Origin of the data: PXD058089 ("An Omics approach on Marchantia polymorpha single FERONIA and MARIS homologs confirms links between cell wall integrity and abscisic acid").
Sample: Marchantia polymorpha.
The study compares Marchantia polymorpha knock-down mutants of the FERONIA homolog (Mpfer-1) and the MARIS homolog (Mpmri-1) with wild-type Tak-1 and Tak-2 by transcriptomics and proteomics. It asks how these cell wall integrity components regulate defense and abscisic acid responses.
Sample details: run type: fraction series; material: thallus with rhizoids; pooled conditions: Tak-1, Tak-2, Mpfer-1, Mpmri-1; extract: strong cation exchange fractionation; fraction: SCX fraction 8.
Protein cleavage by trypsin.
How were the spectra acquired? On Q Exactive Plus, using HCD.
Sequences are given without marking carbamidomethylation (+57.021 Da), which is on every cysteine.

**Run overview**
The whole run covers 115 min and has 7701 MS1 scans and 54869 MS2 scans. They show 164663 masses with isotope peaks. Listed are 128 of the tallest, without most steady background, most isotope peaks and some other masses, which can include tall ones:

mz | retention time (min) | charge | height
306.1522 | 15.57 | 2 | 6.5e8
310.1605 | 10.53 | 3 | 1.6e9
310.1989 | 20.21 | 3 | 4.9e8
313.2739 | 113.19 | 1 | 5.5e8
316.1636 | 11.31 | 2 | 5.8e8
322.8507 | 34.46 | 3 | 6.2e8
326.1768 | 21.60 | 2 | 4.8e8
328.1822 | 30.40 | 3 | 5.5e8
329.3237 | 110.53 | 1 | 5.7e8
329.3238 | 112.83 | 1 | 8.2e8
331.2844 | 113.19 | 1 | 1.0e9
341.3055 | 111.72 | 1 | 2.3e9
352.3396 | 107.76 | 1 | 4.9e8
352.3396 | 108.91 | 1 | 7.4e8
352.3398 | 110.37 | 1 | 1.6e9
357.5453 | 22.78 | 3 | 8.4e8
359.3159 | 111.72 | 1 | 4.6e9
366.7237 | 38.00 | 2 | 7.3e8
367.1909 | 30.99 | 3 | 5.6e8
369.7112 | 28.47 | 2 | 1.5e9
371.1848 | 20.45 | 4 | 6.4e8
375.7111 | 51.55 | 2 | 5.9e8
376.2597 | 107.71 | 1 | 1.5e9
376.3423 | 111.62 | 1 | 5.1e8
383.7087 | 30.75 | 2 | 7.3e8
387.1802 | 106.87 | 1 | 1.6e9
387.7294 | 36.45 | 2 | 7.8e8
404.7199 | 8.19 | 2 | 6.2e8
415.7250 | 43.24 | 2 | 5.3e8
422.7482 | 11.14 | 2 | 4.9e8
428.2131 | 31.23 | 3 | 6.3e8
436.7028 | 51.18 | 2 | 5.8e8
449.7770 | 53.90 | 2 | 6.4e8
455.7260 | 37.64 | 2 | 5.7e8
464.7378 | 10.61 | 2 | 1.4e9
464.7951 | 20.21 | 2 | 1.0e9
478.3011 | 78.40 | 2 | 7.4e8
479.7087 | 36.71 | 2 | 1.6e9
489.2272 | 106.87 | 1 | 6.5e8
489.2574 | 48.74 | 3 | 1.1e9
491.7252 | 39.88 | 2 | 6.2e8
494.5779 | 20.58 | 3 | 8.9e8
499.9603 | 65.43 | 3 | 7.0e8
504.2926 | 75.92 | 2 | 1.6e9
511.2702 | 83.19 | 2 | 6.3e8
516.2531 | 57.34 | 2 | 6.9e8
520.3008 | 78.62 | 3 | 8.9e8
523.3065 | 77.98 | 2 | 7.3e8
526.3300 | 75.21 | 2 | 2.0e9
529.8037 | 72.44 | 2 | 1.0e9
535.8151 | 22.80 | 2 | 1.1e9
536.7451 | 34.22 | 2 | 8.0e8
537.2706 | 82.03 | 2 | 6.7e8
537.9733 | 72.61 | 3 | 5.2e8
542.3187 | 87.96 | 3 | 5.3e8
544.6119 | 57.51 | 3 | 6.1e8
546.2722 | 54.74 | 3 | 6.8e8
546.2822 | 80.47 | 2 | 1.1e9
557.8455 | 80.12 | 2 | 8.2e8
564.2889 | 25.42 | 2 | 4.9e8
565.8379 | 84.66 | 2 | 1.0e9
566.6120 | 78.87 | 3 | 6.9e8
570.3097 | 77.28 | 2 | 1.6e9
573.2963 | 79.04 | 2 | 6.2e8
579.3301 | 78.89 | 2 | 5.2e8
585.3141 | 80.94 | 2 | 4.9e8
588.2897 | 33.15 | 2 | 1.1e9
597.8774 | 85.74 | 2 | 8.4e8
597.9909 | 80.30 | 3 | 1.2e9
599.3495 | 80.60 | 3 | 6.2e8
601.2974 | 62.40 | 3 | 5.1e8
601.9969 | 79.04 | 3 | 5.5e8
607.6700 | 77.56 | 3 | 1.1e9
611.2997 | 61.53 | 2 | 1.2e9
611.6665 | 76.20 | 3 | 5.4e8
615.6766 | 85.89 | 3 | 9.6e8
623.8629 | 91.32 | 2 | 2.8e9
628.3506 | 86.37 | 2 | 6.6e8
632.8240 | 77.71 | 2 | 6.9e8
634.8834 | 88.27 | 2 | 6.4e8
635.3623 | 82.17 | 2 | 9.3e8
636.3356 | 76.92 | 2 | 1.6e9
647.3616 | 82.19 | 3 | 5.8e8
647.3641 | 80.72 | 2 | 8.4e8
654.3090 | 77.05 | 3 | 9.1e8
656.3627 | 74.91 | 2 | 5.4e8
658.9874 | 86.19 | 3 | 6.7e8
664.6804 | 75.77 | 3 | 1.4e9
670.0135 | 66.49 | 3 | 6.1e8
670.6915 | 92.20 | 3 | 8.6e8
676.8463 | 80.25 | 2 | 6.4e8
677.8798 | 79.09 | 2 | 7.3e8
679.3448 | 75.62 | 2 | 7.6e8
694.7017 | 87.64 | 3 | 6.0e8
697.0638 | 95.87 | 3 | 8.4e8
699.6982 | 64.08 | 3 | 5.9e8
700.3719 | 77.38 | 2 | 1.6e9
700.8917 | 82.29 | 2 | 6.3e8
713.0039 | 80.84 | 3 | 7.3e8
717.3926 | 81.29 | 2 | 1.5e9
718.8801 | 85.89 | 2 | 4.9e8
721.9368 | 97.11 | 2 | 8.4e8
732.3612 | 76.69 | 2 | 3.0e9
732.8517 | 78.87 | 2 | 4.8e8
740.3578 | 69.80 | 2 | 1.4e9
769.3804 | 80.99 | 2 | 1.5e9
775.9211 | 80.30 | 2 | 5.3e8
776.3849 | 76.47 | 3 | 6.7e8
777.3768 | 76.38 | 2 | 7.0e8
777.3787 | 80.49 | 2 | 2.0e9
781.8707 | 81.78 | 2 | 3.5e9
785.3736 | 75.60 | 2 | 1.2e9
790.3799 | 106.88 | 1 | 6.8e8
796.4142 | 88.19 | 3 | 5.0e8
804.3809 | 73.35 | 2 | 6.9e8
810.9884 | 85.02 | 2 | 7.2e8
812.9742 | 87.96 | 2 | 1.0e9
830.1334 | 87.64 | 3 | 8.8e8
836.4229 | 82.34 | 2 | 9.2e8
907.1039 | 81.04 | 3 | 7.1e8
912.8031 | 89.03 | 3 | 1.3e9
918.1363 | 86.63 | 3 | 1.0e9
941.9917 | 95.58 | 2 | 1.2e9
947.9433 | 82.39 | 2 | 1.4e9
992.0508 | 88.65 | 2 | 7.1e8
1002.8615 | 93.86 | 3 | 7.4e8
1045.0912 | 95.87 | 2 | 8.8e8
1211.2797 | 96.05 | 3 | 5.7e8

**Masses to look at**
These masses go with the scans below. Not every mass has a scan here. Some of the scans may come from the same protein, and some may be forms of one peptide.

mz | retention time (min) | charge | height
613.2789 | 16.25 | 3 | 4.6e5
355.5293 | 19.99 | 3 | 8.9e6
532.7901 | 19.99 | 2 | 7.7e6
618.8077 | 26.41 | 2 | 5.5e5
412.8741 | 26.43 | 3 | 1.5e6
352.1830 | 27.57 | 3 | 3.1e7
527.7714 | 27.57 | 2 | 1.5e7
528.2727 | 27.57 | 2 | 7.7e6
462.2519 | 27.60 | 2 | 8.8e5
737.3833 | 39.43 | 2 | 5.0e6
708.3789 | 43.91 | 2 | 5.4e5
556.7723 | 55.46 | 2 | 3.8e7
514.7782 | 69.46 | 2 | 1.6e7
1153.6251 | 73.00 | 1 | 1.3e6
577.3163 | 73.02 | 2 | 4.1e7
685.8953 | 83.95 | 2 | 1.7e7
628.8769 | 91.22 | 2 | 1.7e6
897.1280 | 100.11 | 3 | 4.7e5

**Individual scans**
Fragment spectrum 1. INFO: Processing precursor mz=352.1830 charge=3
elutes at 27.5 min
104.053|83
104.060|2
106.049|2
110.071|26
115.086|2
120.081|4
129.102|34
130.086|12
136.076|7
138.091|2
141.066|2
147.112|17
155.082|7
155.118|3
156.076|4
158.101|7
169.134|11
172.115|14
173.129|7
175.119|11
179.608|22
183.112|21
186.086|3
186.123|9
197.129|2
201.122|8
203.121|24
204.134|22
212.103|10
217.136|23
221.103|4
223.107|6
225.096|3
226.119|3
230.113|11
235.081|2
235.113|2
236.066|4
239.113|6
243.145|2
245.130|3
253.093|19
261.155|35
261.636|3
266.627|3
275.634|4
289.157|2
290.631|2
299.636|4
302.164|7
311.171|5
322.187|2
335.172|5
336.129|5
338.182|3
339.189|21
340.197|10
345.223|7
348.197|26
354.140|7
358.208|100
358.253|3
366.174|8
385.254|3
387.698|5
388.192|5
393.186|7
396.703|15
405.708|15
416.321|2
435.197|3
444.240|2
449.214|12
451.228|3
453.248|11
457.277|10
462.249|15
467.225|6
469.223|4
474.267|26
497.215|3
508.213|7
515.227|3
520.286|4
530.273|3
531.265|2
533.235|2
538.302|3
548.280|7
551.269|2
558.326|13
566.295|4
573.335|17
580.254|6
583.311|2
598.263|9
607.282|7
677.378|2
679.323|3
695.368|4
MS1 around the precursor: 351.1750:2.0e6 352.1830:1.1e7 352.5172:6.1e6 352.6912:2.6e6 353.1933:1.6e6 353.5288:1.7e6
First choice: MLDHTVPGGK
Reliability: 99%
From: Farnesyl diphosphate synthase (Mp_3g22530, A0AAF6B3M8)
Interpreted peaks:
104.05,imm M
110.07,imm H
129.10,y1-H2O
130.09,y1-NH3
147.11,y1
155.08,int. PG
169.13,int. VP-CO
173.13,int. TV-CO
179.61,y4(2+)
183.11,int. TV-H2O
186.12,y2-H2O
197.13,int. VP
201.12,int. TV
204.13,y2
212.10,int. PGG
217.14,a2
221.10,int. HT-H2O
225.10,int. DH-CO
239.11,int. HT
243.15,y3-H2O
245.13,b2
253.09,int. DH
261.16,y3
290.63,b5-H2O(2+)
299.64,b5(2+)
311.17,int. VPGG
336.13,int. DHT-H2O
338.18,int. HTV
339.19,y7-H2O(2+)
340.20,y4-H2O
348.20,y7(2+)
354.14,int. DHT
358.21,y4
366.17,int. LDH
396.70,y8-H2O(2+)
405.71,y8(2+)
453.25,y9-H2O(2+)
457.28,y5
462.25,y9(2+)
467.23,int. LDHT
469.22,a4
497.22,b4
558.33,y6
580.25,b5-H2O
598.26,b5
677.38,y7-H2O
679.32,b6-H2O

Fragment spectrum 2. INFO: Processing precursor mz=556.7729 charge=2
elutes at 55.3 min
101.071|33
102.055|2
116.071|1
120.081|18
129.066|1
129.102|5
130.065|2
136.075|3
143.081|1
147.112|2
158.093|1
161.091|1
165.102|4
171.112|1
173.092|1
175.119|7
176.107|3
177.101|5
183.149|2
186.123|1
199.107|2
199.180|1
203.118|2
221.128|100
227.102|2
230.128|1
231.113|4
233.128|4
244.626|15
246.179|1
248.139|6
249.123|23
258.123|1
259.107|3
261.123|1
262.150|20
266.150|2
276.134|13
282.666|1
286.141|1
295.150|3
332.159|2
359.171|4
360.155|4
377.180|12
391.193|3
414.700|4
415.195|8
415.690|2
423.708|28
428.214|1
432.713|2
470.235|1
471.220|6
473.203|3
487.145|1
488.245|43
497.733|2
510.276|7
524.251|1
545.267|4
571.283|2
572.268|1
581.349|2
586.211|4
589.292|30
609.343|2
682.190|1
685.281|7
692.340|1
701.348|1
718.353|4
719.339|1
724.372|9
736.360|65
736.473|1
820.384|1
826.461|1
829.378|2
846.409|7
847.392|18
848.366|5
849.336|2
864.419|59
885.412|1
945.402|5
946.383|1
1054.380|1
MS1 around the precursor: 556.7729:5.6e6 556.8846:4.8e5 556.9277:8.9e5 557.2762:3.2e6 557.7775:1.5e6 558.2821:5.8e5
First choice: TFQFTPESR
Reliability: 99%
From: Farnesyl diphosphate synthase (Mp_3g22530, A0AAF6B3M8)
Interpreted peaks:
101.07,imm Q
102.06,imm E
120.08,imm F
158.09,y1-NH3
171.11,int. TP-CO
175.12,y1
199.11,int. TP
221.13,a2
227.10,int. PE
231.11,b2-H2O
244.63,y4(2+)
248.14,int. FQ-CO
249.12,b2
262.15,y2
276.13,int. FQ
286.14,y5-H2O(2+)
295.15,y5(2+)
359.17,b3-H2O
360.16,b3-NH3
377.18,b3
391.19,y3
423.71,y7-H2O(2+)
432.71,y7(2+)
470.24,y4-H2O
471.22,y4-NH3
488.25,y4
497.73,y8-NH3(2+)
524.25,b4
571.28,y5-H2O
572.27,y5-NH3
589.29,y5
718.35,y6-H2O
719.34,y6-NH3
736.36,y6
846.41,y7-H2O
847.39,y7-NH3
864.42,y7

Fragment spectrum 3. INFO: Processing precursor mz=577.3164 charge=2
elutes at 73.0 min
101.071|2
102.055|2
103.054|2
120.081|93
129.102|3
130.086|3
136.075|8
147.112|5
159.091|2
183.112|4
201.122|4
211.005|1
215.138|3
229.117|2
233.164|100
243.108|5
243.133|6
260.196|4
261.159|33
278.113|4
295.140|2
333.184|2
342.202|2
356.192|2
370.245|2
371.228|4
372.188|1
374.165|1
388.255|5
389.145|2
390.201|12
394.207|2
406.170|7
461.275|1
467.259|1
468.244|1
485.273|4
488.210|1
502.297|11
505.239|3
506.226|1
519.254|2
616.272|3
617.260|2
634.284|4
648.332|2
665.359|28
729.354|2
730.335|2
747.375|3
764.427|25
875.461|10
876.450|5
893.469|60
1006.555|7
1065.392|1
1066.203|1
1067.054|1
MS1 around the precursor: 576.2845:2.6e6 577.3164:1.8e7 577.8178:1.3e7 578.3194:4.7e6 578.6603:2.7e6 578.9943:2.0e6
First choice: FLEVYNQLK
Reliability: 99%
From: Farnesyl diphosphate synthase (Mp_3g22530, A0AAF6B3M8)
Interpreted peaks:
101.07,imm Q
102.06,imm E
120.08,imm F
129.10,y1-H2O
130.09,y1-NH3
136.08,imm Y
147.11,y1
201.12,int. EV-CO
215.14,int. LE-CO
229.12,int. EV
233.16,a2
243.11,int. NQ
243.13,int. LE
260.20,y2
261.16,b2
278.11,int. YN
333.18,y5(2+)
342.20,int. LEV
356.19,int. NQL
370.25,y3-H2O
371.23,y3-NH3
372.19,b3-H2O
388.26,y3
390.20,b3
406.17,int. YNQ
485.27,y4-NH3
502.30,y4
505.24,int. VYNQ
506.23,int. EVYN
519.25,int. YNQL
648.33,y5-NH3
665.36,y5
764.43,y6
875.46,y7-H2O
876.45,y7-NH3
893.47,y7
1006.56,y8

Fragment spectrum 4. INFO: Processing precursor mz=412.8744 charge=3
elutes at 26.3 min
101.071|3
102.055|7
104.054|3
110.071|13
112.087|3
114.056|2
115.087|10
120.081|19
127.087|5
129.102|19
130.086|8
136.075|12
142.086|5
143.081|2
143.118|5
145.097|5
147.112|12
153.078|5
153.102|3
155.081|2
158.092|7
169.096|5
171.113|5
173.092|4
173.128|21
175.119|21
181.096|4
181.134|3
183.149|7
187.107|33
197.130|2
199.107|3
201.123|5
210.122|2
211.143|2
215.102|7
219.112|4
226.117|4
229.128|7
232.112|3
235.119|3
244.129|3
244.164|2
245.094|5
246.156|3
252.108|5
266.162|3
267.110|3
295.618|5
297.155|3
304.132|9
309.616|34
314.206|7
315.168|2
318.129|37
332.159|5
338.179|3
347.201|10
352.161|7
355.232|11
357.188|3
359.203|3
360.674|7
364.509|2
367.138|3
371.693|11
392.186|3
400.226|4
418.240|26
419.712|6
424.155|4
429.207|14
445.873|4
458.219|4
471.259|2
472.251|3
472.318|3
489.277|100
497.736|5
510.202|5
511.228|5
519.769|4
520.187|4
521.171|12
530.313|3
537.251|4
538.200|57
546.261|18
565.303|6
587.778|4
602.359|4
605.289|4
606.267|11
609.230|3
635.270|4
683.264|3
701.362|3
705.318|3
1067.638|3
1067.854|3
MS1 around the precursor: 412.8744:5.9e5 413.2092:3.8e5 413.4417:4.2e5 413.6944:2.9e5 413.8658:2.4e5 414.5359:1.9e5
First choice: GGHDGNPLAATAR
Reliability: 99%
From: Katanin p80 WD40 repeat-containing subunit B1 homolog (AXG93_2834s1130, A0A176WHS6)
Interpreted peaks:
110.07,imm H
112.09,imm R-NH3
115.09,int. AA-CO
143.08,int. AA
145.10,int. AT-CO
155.08,int. AT-H2O
158.09,y1-NH3
173.09,int. AT
175.12,y1
183.15,int. PL-CO
211.14,int. PL
226.12,int. AAT-H2O
229.13,y2-NH3
244.13,int. AAT
246.16,y2
252.11,b3
309.62,b7-NH3(2+)
315.17,int. AATA
318.13,b7(2+)
347.20,y3
367.14,b4
400.23,y4-H2O
418.24,y4
424.16,b5
472.25,y5-NH3
489.28,y5
510.20,a6
520.19,b6-H2O
521.17,b6-NH3
538.20,b6
602.36,y6

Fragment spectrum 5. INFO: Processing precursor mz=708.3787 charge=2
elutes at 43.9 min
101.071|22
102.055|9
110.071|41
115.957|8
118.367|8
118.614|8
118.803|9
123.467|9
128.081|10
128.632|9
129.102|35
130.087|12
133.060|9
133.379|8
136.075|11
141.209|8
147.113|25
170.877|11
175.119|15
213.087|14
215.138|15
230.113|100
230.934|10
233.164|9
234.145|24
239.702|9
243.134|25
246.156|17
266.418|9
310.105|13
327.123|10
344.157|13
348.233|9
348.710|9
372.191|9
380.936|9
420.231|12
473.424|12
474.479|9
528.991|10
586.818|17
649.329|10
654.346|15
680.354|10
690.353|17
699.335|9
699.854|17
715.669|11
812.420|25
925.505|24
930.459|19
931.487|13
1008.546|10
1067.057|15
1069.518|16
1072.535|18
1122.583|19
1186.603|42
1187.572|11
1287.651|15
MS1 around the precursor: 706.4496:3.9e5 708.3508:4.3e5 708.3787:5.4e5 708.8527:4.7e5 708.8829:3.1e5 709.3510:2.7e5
First choice: KGGEIANAAQELSK
Reliability: 95%
From: Katanin p80 WD40 repeat-containing subunit B1 homolog (AXG93_2834s1130, A0A176WHS6)
Interpreted peaks:
101.07,imm Q
102.06,imm E
129.10,y1-H2O
130.09,y1-NH3
147.11,y1
234.15,y2
372.19,b4
699.85,prec-NH3(2+)
812.42,b9
931.49,y9
1069.52,b11
1287.65,y13

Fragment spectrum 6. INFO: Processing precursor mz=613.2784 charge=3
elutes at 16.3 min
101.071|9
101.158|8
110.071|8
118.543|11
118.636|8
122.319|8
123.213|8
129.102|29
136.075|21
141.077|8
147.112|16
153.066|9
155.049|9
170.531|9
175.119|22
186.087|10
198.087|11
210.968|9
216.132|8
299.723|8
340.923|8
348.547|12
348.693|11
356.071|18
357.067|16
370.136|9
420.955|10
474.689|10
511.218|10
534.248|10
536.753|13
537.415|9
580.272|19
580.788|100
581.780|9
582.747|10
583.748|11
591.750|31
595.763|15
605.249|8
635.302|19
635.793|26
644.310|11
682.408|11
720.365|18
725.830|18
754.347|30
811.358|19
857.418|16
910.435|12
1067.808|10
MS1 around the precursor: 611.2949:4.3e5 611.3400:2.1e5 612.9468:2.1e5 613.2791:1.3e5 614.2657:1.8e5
First choice: GSANGYQSSQHSSVGNTR with an M+1 precursor
Reliability: 98%
From: Katanin p80 WD40 repeat-containing subunit B1 homolog (AXG93_2834s1130, A0A176WHS6)
Interpreted peaks:
101.07,imm Q
110.07,imm H
136.08,imm Y
175.12,y1
198.09,b3-H2O
370.14,b5-NH3
536.75,y10(2+)
580.27,y11(2+)
635.30,y12-H2O(2+)
635.79,y12-NH3(2+)
644.31,y12(2+)
720.37,y7
725.83,y13(2+)
754.35,y14(2+)
811.36,y15(2+)
857.42,y8

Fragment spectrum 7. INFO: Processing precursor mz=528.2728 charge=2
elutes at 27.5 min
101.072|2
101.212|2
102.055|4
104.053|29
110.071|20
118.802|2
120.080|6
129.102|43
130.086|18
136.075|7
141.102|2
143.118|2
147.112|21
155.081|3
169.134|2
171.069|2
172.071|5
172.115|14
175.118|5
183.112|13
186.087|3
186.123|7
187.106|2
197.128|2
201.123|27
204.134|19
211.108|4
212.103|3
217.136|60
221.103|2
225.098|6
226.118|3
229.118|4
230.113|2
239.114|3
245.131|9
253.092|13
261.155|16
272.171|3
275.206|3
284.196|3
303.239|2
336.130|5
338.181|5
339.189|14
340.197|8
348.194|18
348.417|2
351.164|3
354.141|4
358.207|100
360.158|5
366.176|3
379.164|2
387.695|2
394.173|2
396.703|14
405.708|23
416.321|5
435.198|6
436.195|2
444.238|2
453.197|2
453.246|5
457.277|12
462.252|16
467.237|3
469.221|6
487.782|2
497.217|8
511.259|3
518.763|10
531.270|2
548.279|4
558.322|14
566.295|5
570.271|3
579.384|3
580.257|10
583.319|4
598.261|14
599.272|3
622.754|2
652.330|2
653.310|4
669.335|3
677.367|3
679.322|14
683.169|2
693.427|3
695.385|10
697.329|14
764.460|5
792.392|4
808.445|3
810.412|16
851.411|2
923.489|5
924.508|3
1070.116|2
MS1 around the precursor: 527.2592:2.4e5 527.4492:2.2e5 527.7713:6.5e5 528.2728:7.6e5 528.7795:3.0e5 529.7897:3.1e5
First choice: MLDHTVPGGK with an M+1 precursor
Reliability: 99%
From: Farnesyl diphosphate synthase (Mp_3g22530, A0AAF6B3M8)
Interpreted peaks:
104.05,imm M
110.07,imm H
129.10,y1-H2O
130.09,y1-NH3
147.11,y1
155.08,int. PG
169.13,int. VP-CO
183.11,int. TV-H2O
186.12,y2-H2O
187.11,y2-NH3
197.13,int. VP
201.12,int. TV
204.13,y2
212.10,int. PGG
217.14,a2
221.10,int. HT-H2O
225.10,int. DH-CO
229.12,int. LD
239.11,int. HT
245.13,b2
253.09,int. DH
261.16,y3
336.13,int. DHT-H2O
338.18,int. HTV
339.19,y7-H2O(2+)
340.20,y4-H2O
348.19,y7(2+)
354.14,int. DHT
358.21,y4
360.16,b3
366.18,int. LDH
396.70,y8-H2O(2+)
405.71,y8(2+)
453.25,y9-H2O(2+)
457.28,y5
462.25,y9(2+)
469.22,a4
497.22,b4
518.76,prec-H2O(2+)
558.32,y6
570.27,a5
580.26,b5-H2O
598.26,b5
669.34,a6
677.37,y7-H2O
679.32,b6-H2O
695.39,y7
697.33,b6
792.39,y8-H2O
810.41,y8
851.41,b8
923.49,y9

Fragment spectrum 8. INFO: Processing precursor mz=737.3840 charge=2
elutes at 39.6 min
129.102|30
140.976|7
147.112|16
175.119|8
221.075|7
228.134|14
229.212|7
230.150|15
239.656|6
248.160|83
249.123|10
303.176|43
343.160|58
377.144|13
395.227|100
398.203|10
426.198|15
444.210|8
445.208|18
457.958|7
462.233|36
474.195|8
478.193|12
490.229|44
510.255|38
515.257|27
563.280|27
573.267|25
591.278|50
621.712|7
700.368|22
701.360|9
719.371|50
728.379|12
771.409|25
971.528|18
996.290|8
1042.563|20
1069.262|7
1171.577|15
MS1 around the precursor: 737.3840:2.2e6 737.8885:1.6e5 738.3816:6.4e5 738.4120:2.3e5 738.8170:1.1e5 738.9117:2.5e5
First choice: SSGSLASLAGKPDQR
Reliability: 80%
Alternative assignments: other (20%)
From: Katanin p80 WD40 repeat-containing subunit B1 homolog (AXG93_2834s1130, A0A176WHS6), if the peptide is right
Interpreted peaks:
175.12,y1
303.18,y2
398.20,int. GKPD
515.26,y4
700.37,y6
728.38,prec-H2O(2+)
771.41,y7
971.53,y9
1042.56,y10
1171.58,b13

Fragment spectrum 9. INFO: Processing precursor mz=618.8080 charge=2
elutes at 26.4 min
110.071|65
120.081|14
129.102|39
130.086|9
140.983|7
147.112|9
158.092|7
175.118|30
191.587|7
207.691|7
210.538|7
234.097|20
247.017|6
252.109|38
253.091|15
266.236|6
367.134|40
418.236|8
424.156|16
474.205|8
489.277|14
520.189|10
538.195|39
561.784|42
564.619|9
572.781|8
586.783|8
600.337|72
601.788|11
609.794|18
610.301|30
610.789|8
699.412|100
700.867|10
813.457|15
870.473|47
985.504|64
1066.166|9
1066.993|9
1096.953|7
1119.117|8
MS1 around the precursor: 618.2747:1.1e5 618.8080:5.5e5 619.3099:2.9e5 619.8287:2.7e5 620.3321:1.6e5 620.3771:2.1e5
Same neutral mass as scan 4, at another charge and at about the same time. Recurring here: that scan's b3, b4, b5, b6, y1, y4 and y5.
First choice: GGHDGNPLAATAR
Reliability: 99%
From: Katanin p80 WD40 repeat-containing subunit B1 homolog (AXG93_2834s1130, A0A176WHS6)
Interpreted peaks:
110.07,imm H
158.09,y1-NH3
175.12,y1
234.10,b3-H2O
252.11,b3
253.09,int. HD
367.13,b4
418.24,y4
424.16,b5
489.28,y5
520.19,b6-H2O
538.20,b6
561.78,y11(2+)
609.79,prec-H2O(2+)
610.30,prec-NH3(2+)
699.41,y7
813.46,y8
870.47,y9
985.50,y10

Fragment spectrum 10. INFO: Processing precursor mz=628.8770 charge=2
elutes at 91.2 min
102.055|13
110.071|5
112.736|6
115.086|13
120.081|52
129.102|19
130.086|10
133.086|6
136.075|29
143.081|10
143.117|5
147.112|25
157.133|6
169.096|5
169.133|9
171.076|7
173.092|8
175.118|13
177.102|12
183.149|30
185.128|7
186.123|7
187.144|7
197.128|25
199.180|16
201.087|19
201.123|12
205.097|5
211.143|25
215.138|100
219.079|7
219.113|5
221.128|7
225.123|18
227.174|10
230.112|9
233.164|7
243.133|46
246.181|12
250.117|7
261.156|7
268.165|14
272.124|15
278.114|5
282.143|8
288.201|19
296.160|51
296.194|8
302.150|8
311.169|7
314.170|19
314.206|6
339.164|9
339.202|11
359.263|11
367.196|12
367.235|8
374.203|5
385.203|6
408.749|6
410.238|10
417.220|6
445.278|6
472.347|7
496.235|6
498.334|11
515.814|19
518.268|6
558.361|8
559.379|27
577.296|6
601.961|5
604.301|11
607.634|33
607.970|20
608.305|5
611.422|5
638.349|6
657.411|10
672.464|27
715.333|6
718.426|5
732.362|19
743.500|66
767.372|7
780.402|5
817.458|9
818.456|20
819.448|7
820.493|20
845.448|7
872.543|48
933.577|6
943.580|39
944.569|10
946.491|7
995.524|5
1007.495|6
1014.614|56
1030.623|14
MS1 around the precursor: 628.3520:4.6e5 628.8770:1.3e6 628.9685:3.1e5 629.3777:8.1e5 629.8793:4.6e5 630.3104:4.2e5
First choice: ELAAEALSLLVK
Reliability: 99%
From: Uncharacterized protein (AXG93_1615s1530, A0A176VUM5)
Interpreted peaks:
102.06,a1
115.09,int. AA-CO
129.10,y1-H2O
130.09,y1-NH3
143.08,int. AA
147.11,y1
157.13,int. LA-CO
173.09,int. AE-CO
185.13,int. LA
199.18,int. LL-CO
201.09,int. AE
201.12,int. LS
215.14,a2
225.12,b2-H2O
227.17,int. LL
243.13,b2
246.18,y2
272.12,int. AAE
296.16,b3-H2O
296.19,int. LSL-H2O
314.17,b3
314.21,int. LSL
359.26,y3
367.20,b4-H2O
385.20,b4
472.35,y4
496.24,b5-H2O
559.38,y5
672.46,y6
743.50,y7
872.54,y8
943.58,y9
1014.61,y10

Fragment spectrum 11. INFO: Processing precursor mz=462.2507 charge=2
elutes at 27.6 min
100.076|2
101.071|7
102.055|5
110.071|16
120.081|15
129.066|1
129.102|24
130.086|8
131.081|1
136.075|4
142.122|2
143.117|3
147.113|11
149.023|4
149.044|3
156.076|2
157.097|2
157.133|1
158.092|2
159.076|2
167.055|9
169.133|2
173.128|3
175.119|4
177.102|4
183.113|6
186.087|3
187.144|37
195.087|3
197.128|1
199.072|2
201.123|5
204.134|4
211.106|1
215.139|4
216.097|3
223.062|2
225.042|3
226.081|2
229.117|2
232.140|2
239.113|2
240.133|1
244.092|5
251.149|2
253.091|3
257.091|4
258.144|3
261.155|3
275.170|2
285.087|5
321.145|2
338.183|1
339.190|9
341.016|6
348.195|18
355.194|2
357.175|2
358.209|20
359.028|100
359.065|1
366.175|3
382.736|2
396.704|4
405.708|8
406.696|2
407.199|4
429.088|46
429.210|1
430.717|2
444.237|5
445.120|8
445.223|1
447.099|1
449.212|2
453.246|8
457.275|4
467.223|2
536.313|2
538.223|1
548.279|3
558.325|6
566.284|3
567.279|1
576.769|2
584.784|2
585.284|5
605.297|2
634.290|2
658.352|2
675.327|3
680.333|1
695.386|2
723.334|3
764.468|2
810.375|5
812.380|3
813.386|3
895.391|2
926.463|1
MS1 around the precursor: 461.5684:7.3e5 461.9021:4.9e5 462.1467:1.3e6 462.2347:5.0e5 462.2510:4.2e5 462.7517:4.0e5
Relative to scan 1, this peptide measures about 131.04 Da lighter. The two peak together, so the shorter may have broken off the longer in the ion source. Recurring here: that scan's y1, y2, y3, y4, y5, y6, y7(2+) and y8(2+). Shifted by that mass: that scan's b4 to 366.18 (b3 here), b5 to 467.22 (b4 here).
First choice: LDHTVPGGK
Reliability: 99%
From: Farnesyl diphosphate synthase (Mp_3g22530, A0AAF6B3M8)
Interpreted peaks:
110.07,imm H
129.10,y1-H2O
130.09,y1-NH3
147.11,y1
201.12,a2
204.13,y2
211.11,b2-H2O
229.12,b2
261.16,y3
338.18,a3
339.19,y7-H2O(2+)
348.20,y7(2+)
355.19,int. TVPG
358.21,y4
366.18,b3
396.70,y8-H2O(2+)
405.71,y8(2+)
449.21,b4-H2O
453.25,prec-H2O(2+)
457.28,y5
467.22,b4
548.28,b5-H2O
558.33,y6
566.28,b5
695.39,y7

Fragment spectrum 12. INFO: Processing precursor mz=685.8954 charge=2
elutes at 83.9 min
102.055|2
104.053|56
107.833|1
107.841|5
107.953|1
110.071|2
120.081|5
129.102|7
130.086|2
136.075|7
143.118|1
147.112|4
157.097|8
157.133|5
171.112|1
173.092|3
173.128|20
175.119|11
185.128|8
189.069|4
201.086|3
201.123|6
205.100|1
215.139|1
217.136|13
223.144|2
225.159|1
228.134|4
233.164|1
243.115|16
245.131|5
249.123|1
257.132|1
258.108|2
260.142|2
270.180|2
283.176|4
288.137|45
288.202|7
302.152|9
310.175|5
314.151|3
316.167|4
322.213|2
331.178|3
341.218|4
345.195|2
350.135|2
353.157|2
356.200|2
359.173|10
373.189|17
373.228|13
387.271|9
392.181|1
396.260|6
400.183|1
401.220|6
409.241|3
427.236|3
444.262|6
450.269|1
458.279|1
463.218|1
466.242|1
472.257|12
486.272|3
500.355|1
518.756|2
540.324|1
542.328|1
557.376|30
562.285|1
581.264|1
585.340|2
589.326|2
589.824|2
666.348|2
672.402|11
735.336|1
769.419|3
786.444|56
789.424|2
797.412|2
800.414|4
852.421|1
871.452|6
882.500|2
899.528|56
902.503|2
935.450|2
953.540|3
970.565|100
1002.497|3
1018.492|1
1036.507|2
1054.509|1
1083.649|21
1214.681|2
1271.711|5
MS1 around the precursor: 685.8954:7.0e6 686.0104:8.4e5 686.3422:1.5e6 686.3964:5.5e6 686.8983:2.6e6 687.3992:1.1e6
First choice: VGMIAINDGIVLR
Reliability: 99%
From: Farnesyl diphosphate synthase (Mp_3g22530, A0AAF6B3M8)
Interpreted peaks:
104.05,imm M
129.10,a2
143.12,int. GI-CO
157.10,b2
157.13,int. IA-CO
171.11,int. GI
175.12,y1
185.13,int. IA
189.07,int. GM
217.14,int. MI-CO
228.13,int. IN
245.13,int. MI
260.14,a3
270.18,int. GIV
288.14,b3
288.20,y2
302.15,int. GMI
316.17,int. MIA
373.19,int. GMIA
373.23,a4
387.27,y3
400.18,int. INDG
401.22,b4
444.26,a5
450.27,y8(2+)
472.26,b5
500.36,y4
542.33,y10(2+)
557.38,y5
585.34,b6
672.40,y6
769.42,y7-NH3
786.44,y7
882.50,y8-NH3
899.53,y8
953.54,y9-NH3
970.57,y9
1083.65,y10
1214.68,y11
1271.71,y12
Another precursor seems to contribute: SLSAGHLDATTMADYLVYK, 3+, precursor 686.01. Ions: y1 147.11, b2 201.12, y2 310.18, y3 409.24, y6 800.41, b9 852.42, y7 871.45, y8 1002.50, b11 1054.51

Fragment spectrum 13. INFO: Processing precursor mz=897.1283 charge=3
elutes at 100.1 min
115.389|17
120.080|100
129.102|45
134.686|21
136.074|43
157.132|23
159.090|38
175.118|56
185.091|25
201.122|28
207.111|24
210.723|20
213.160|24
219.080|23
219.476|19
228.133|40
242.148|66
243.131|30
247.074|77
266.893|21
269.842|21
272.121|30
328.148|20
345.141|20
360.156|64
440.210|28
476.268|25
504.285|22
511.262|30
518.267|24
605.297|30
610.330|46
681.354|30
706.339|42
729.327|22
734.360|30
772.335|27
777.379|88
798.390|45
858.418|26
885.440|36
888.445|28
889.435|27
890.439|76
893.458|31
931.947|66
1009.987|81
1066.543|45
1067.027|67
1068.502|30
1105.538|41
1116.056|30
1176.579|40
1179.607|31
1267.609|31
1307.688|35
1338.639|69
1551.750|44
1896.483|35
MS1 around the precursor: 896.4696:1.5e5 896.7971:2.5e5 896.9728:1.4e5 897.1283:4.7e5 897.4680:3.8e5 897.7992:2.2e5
First choice: DMLLDTTLPVWQVASQLATSSAANR with an M+1 precursor
Reliability: 90%
From: Uncharacterized protein (AXG93_1615s1530, A0A176VUM5)
Interpreted peaks:
159.09,imm W
175.12,y1
219.08,a2
247.07,b2
360.16,b3
511.26,int. PVWQ
518.27,y5
605.30,y6
610.33,int. PVWQV
706.34,y7
777.38,y8
885.44,b8-H2O
893.46,y17(2+)
1105.54,y11
1176.58,y12
1267.61,b11-H2O

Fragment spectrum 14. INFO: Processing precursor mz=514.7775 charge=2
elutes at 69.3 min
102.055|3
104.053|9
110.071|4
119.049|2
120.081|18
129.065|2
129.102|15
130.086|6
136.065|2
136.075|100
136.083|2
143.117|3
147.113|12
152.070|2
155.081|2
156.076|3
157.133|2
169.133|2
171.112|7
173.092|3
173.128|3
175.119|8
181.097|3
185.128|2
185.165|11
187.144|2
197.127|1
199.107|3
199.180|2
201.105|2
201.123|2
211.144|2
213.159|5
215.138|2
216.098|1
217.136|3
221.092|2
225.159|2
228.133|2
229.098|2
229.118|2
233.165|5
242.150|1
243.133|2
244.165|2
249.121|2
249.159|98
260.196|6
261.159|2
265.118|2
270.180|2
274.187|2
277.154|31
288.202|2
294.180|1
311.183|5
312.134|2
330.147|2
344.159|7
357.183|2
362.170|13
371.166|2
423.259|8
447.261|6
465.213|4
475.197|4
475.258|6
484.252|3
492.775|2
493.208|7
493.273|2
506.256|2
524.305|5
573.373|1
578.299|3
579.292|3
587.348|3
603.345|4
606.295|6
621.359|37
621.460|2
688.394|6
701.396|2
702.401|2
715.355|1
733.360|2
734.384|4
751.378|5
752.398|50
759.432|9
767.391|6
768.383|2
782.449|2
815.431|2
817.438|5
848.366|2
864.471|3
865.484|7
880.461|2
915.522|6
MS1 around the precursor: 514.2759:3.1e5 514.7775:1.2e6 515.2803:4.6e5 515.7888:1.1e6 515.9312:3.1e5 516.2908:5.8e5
First choice: YIMPTYIK
Reliability: 99%
From: Farnesyl diphosphate synthase (Mp_3g22530, A0AAF6B3M8)
Interpreted peaks:
104.05,imm M
129.10,y1-H2O
130.09,y1-NH3
136.08,imm Y
147.11,y1
171.11,int. PT-CO
181.10,int. PT-H2O
199.11,int. PT
201.11,int. MP-CO
229.10,int. MP
249.16,a2
260.20,y2
265.12,int. TY
277.15,b2
311.18,y5(2+)
312.13,int. MPT-H2O
330.15,int. MPT
344.16,int. PTY-H2O
362.17,int. PTY
423.26,y3
493.21,int. MPTY
524.31,y4
578.30,a5
603.35,y5-H2O
606.30,b5
621.36,y5
734.38,y6-H2O
752.40,y6
865.48,y7

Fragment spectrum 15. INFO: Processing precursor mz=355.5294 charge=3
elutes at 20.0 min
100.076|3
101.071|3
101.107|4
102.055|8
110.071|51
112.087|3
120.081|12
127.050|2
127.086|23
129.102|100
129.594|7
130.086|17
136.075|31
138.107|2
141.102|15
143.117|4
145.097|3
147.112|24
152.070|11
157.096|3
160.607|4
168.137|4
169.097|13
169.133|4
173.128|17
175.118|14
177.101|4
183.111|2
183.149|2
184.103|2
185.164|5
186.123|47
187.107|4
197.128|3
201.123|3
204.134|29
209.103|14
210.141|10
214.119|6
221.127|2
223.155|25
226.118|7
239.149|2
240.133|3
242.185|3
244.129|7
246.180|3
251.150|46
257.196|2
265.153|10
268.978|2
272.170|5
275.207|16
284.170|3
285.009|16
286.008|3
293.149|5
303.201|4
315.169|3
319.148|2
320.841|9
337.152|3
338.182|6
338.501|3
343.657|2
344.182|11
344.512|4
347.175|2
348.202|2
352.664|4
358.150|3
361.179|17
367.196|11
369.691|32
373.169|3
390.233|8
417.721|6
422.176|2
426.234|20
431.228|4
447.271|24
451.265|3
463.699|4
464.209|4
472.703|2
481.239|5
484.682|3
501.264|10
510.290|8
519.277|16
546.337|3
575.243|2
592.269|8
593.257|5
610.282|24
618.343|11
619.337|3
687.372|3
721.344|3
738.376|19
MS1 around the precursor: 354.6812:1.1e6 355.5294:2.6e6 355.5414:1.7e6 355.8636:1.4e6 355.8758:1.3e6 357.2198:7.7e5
First choice: NVIKENYGK
Reliability: 99%
From: Farnesyl diphosphate synthase (Mp_3g22530, A0AAF6B3M8)
Interpreted peaks:
101.11,imm K
102.06,imm E
129.10,y1-H2O
130.09,y1-NH3
136.08,imm Y
147.11,y1
184.10,y3(2+)
186.12,a2
187.11,y2-NH3
204.13,y2
214.12,b2
361.18,y6-NH3(2+)
367.20,y3
369.69,y6(2+)
417.72,y7-NH3(2+)
426.23,y7(2+)
431.23,b7(2+)
464.21,y4-NH3
481.24,y4
592.27,y5-H2O
593.26,y5-NH3
610.28,y5
721.34,y6-NH3
738.38,y6

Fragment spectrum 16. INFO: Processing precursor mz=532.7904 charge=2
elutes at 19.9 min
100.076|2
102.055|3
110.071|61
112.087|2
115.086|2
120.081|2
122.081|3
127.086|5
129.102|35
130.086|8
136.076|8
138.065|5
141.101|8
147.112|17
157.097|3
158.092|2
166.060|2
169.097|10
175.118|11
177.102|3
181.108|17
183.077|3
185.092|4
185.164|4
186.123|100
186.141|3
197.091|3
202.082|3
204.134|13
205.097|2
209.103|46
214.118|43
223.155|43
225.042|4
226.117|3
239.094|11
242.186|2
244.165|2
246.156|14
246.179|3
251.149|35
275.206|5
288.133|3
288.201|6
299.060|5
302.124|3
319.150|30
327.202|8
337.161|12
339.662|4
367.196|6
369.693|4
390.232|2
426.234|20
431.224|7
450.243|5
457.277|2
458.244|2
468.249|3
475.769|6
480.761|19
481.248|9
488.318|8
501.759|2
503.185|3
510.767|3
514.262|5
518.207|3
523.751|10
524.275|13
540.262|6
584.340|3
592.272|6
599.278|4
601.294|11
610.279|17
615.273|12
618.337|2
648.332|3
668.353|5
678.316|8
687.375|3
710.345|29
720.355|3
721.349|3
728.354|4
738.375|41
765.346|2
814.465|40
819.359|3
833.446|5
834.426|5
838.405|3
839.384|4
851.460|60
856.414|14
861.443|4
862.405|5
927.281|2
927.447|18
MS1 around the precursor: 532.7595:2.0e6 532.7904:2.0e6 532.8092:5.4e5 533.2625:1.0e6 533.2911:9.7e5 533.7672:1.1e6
Same neutral mass as scan 15, at another charge and at about the same time. Recurring here: that scan's b7(2+), y1, y2, y3, y5, y6, y6(2+) and y7(2+).
First choice: NVIKENYGK
Reliability: 99%
From: Farnesyl diphosphate synthase (Mp_3g22530, A0AAF6B3M8)
Interpreted peaks:
102.06,imm E
129.10,y1-H2O
130.09,y1-NH3
136.08,imm Y
147.11,y1
186.12,a2
197.09,b2-NH3
204.13,y2
214.12,b2
327.20,b3
367.20,y3
369.69,y6(2+)
426.23,y7(2+)
431.22,b7(2+)
475.77,y8(2+)
524.28,prec-NH3(2+)
584.34,b5
592.27,y5-H2O
610.28,y5
721.35,y6-NH3
738.38,y6
833.45,y7-H2O
834.43,y7-NH3
851.46,y7
861.44,b7

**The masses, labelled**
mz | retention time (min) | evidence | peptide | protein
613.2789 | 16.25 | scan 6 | GSANGYQSSQHSSVGNTR with an M+1 precursor | Katanin p80 WD40 repeat-containing subunit B1 homolog (A0A176WHS6)
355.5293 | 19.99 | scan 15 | NVIKENYGK | Farnesyl diphosphate synthase (A0AAF6B3M8)
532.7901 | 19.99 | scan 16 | NVIKENYGK | Farnesyl diphosphate synthase (A0AAF6B3M8)
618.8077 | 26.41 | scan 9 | GGHDGNPLAATAR | Katanin p80 WD40 repeat-containing subunit B1 homolog (A0A176WHS6)
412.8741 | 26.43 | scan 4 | GGHDGNPLAATAR | Katanin p80 WD40 repeat-containing subunit B1 homolog (A0A176WHS6)
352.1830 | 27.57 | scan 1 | MLDHTVPGGK | Farnesyl diphosphate synthase (A0AAF6B3M8)
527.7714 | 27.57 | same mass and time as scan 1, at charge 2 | MLDHTVPGGK | Farnesyl diphosphate synthase (A0AAF6B3M8)
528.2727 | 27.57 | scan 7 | MLDHTVPGGK with an M+1 precursor | Farnesyl diphosphate synthase (A0AAF6B3M8)
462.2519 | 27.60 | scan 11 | LDHTVPGGK | Farnesyl diphosphate synthase (A0AAF6B3M8)
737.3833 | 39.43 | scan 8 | SSGSLASLAGKPDQR (uncertain) | Katanin p80 WD40 repeat-containing subunit B1 homolog (A0A176WHS6), if the peptide is right
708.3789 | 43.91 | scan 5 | KGGEIANAAQELSK | Katanin p80 WD40 repeat-containing subunit B1 homolog (A0A176WHS6)
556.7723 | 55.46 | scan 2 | TFQFTPESR | Farnesyl diphosphate synthase (A0AAF6B3M8)
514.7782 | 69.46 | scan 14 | YIMPTYIK | Farnesyl diphosphate synthase (A0AAF6B3M8)
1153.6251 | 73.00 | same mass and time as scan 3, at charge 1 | FLEVYNQLK | Farnesyl diphosphate synthase (A0AAF6B3M8)
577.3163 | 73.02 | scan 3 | FLEVYNQLK | Farnesyl diphosphate synthase (A0AAF6B3M8)
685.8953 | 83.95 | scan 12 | VGMIAINDGIVLR | Farnesyl diphosphate synthase (A0AAF6B3M8)
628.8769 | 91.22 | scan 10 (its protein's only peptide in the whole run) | ELAAEALSLLVK | Uncharacterized protein (A0A176VUM5) (rests on one peptide)
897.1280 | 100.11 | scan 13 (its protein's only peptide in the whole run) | DMLLDTTLPVWQVASQLATSSAANR with an M+1 precursor | Uncharacterized protein (A0A176VUM5) (rests on one peptide)

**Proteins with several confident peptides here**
- Scans 1, 2, 3, 7, 11, 12, 14, 15 and 16: 7 peptides of Farnesyl diphosphate synthase (Mp_3g22530, A0AAF6B3M8). These scans cover residues 79-87, 96-104, 110-119, 185-197, 249-256 and 345-353 of its 414 residues.
- Scans 4, 5, 6 and 9: 3 peptides of Katanin p80 WD40 repeat-containing subunit B1 homolog (AXG93_2834s1130, A0A176WHS6). These scans cover residues 333-350, 522-534 and 814-827 of its 832 residues. Scan 8 may belong here too.
- Scans 10 and 13: 2 peptides of Uncharacterized protein (AXG93_1615s1530, A0A176VUM5). These scans cover residues 275-299 and 602-613 of its 1320 residues.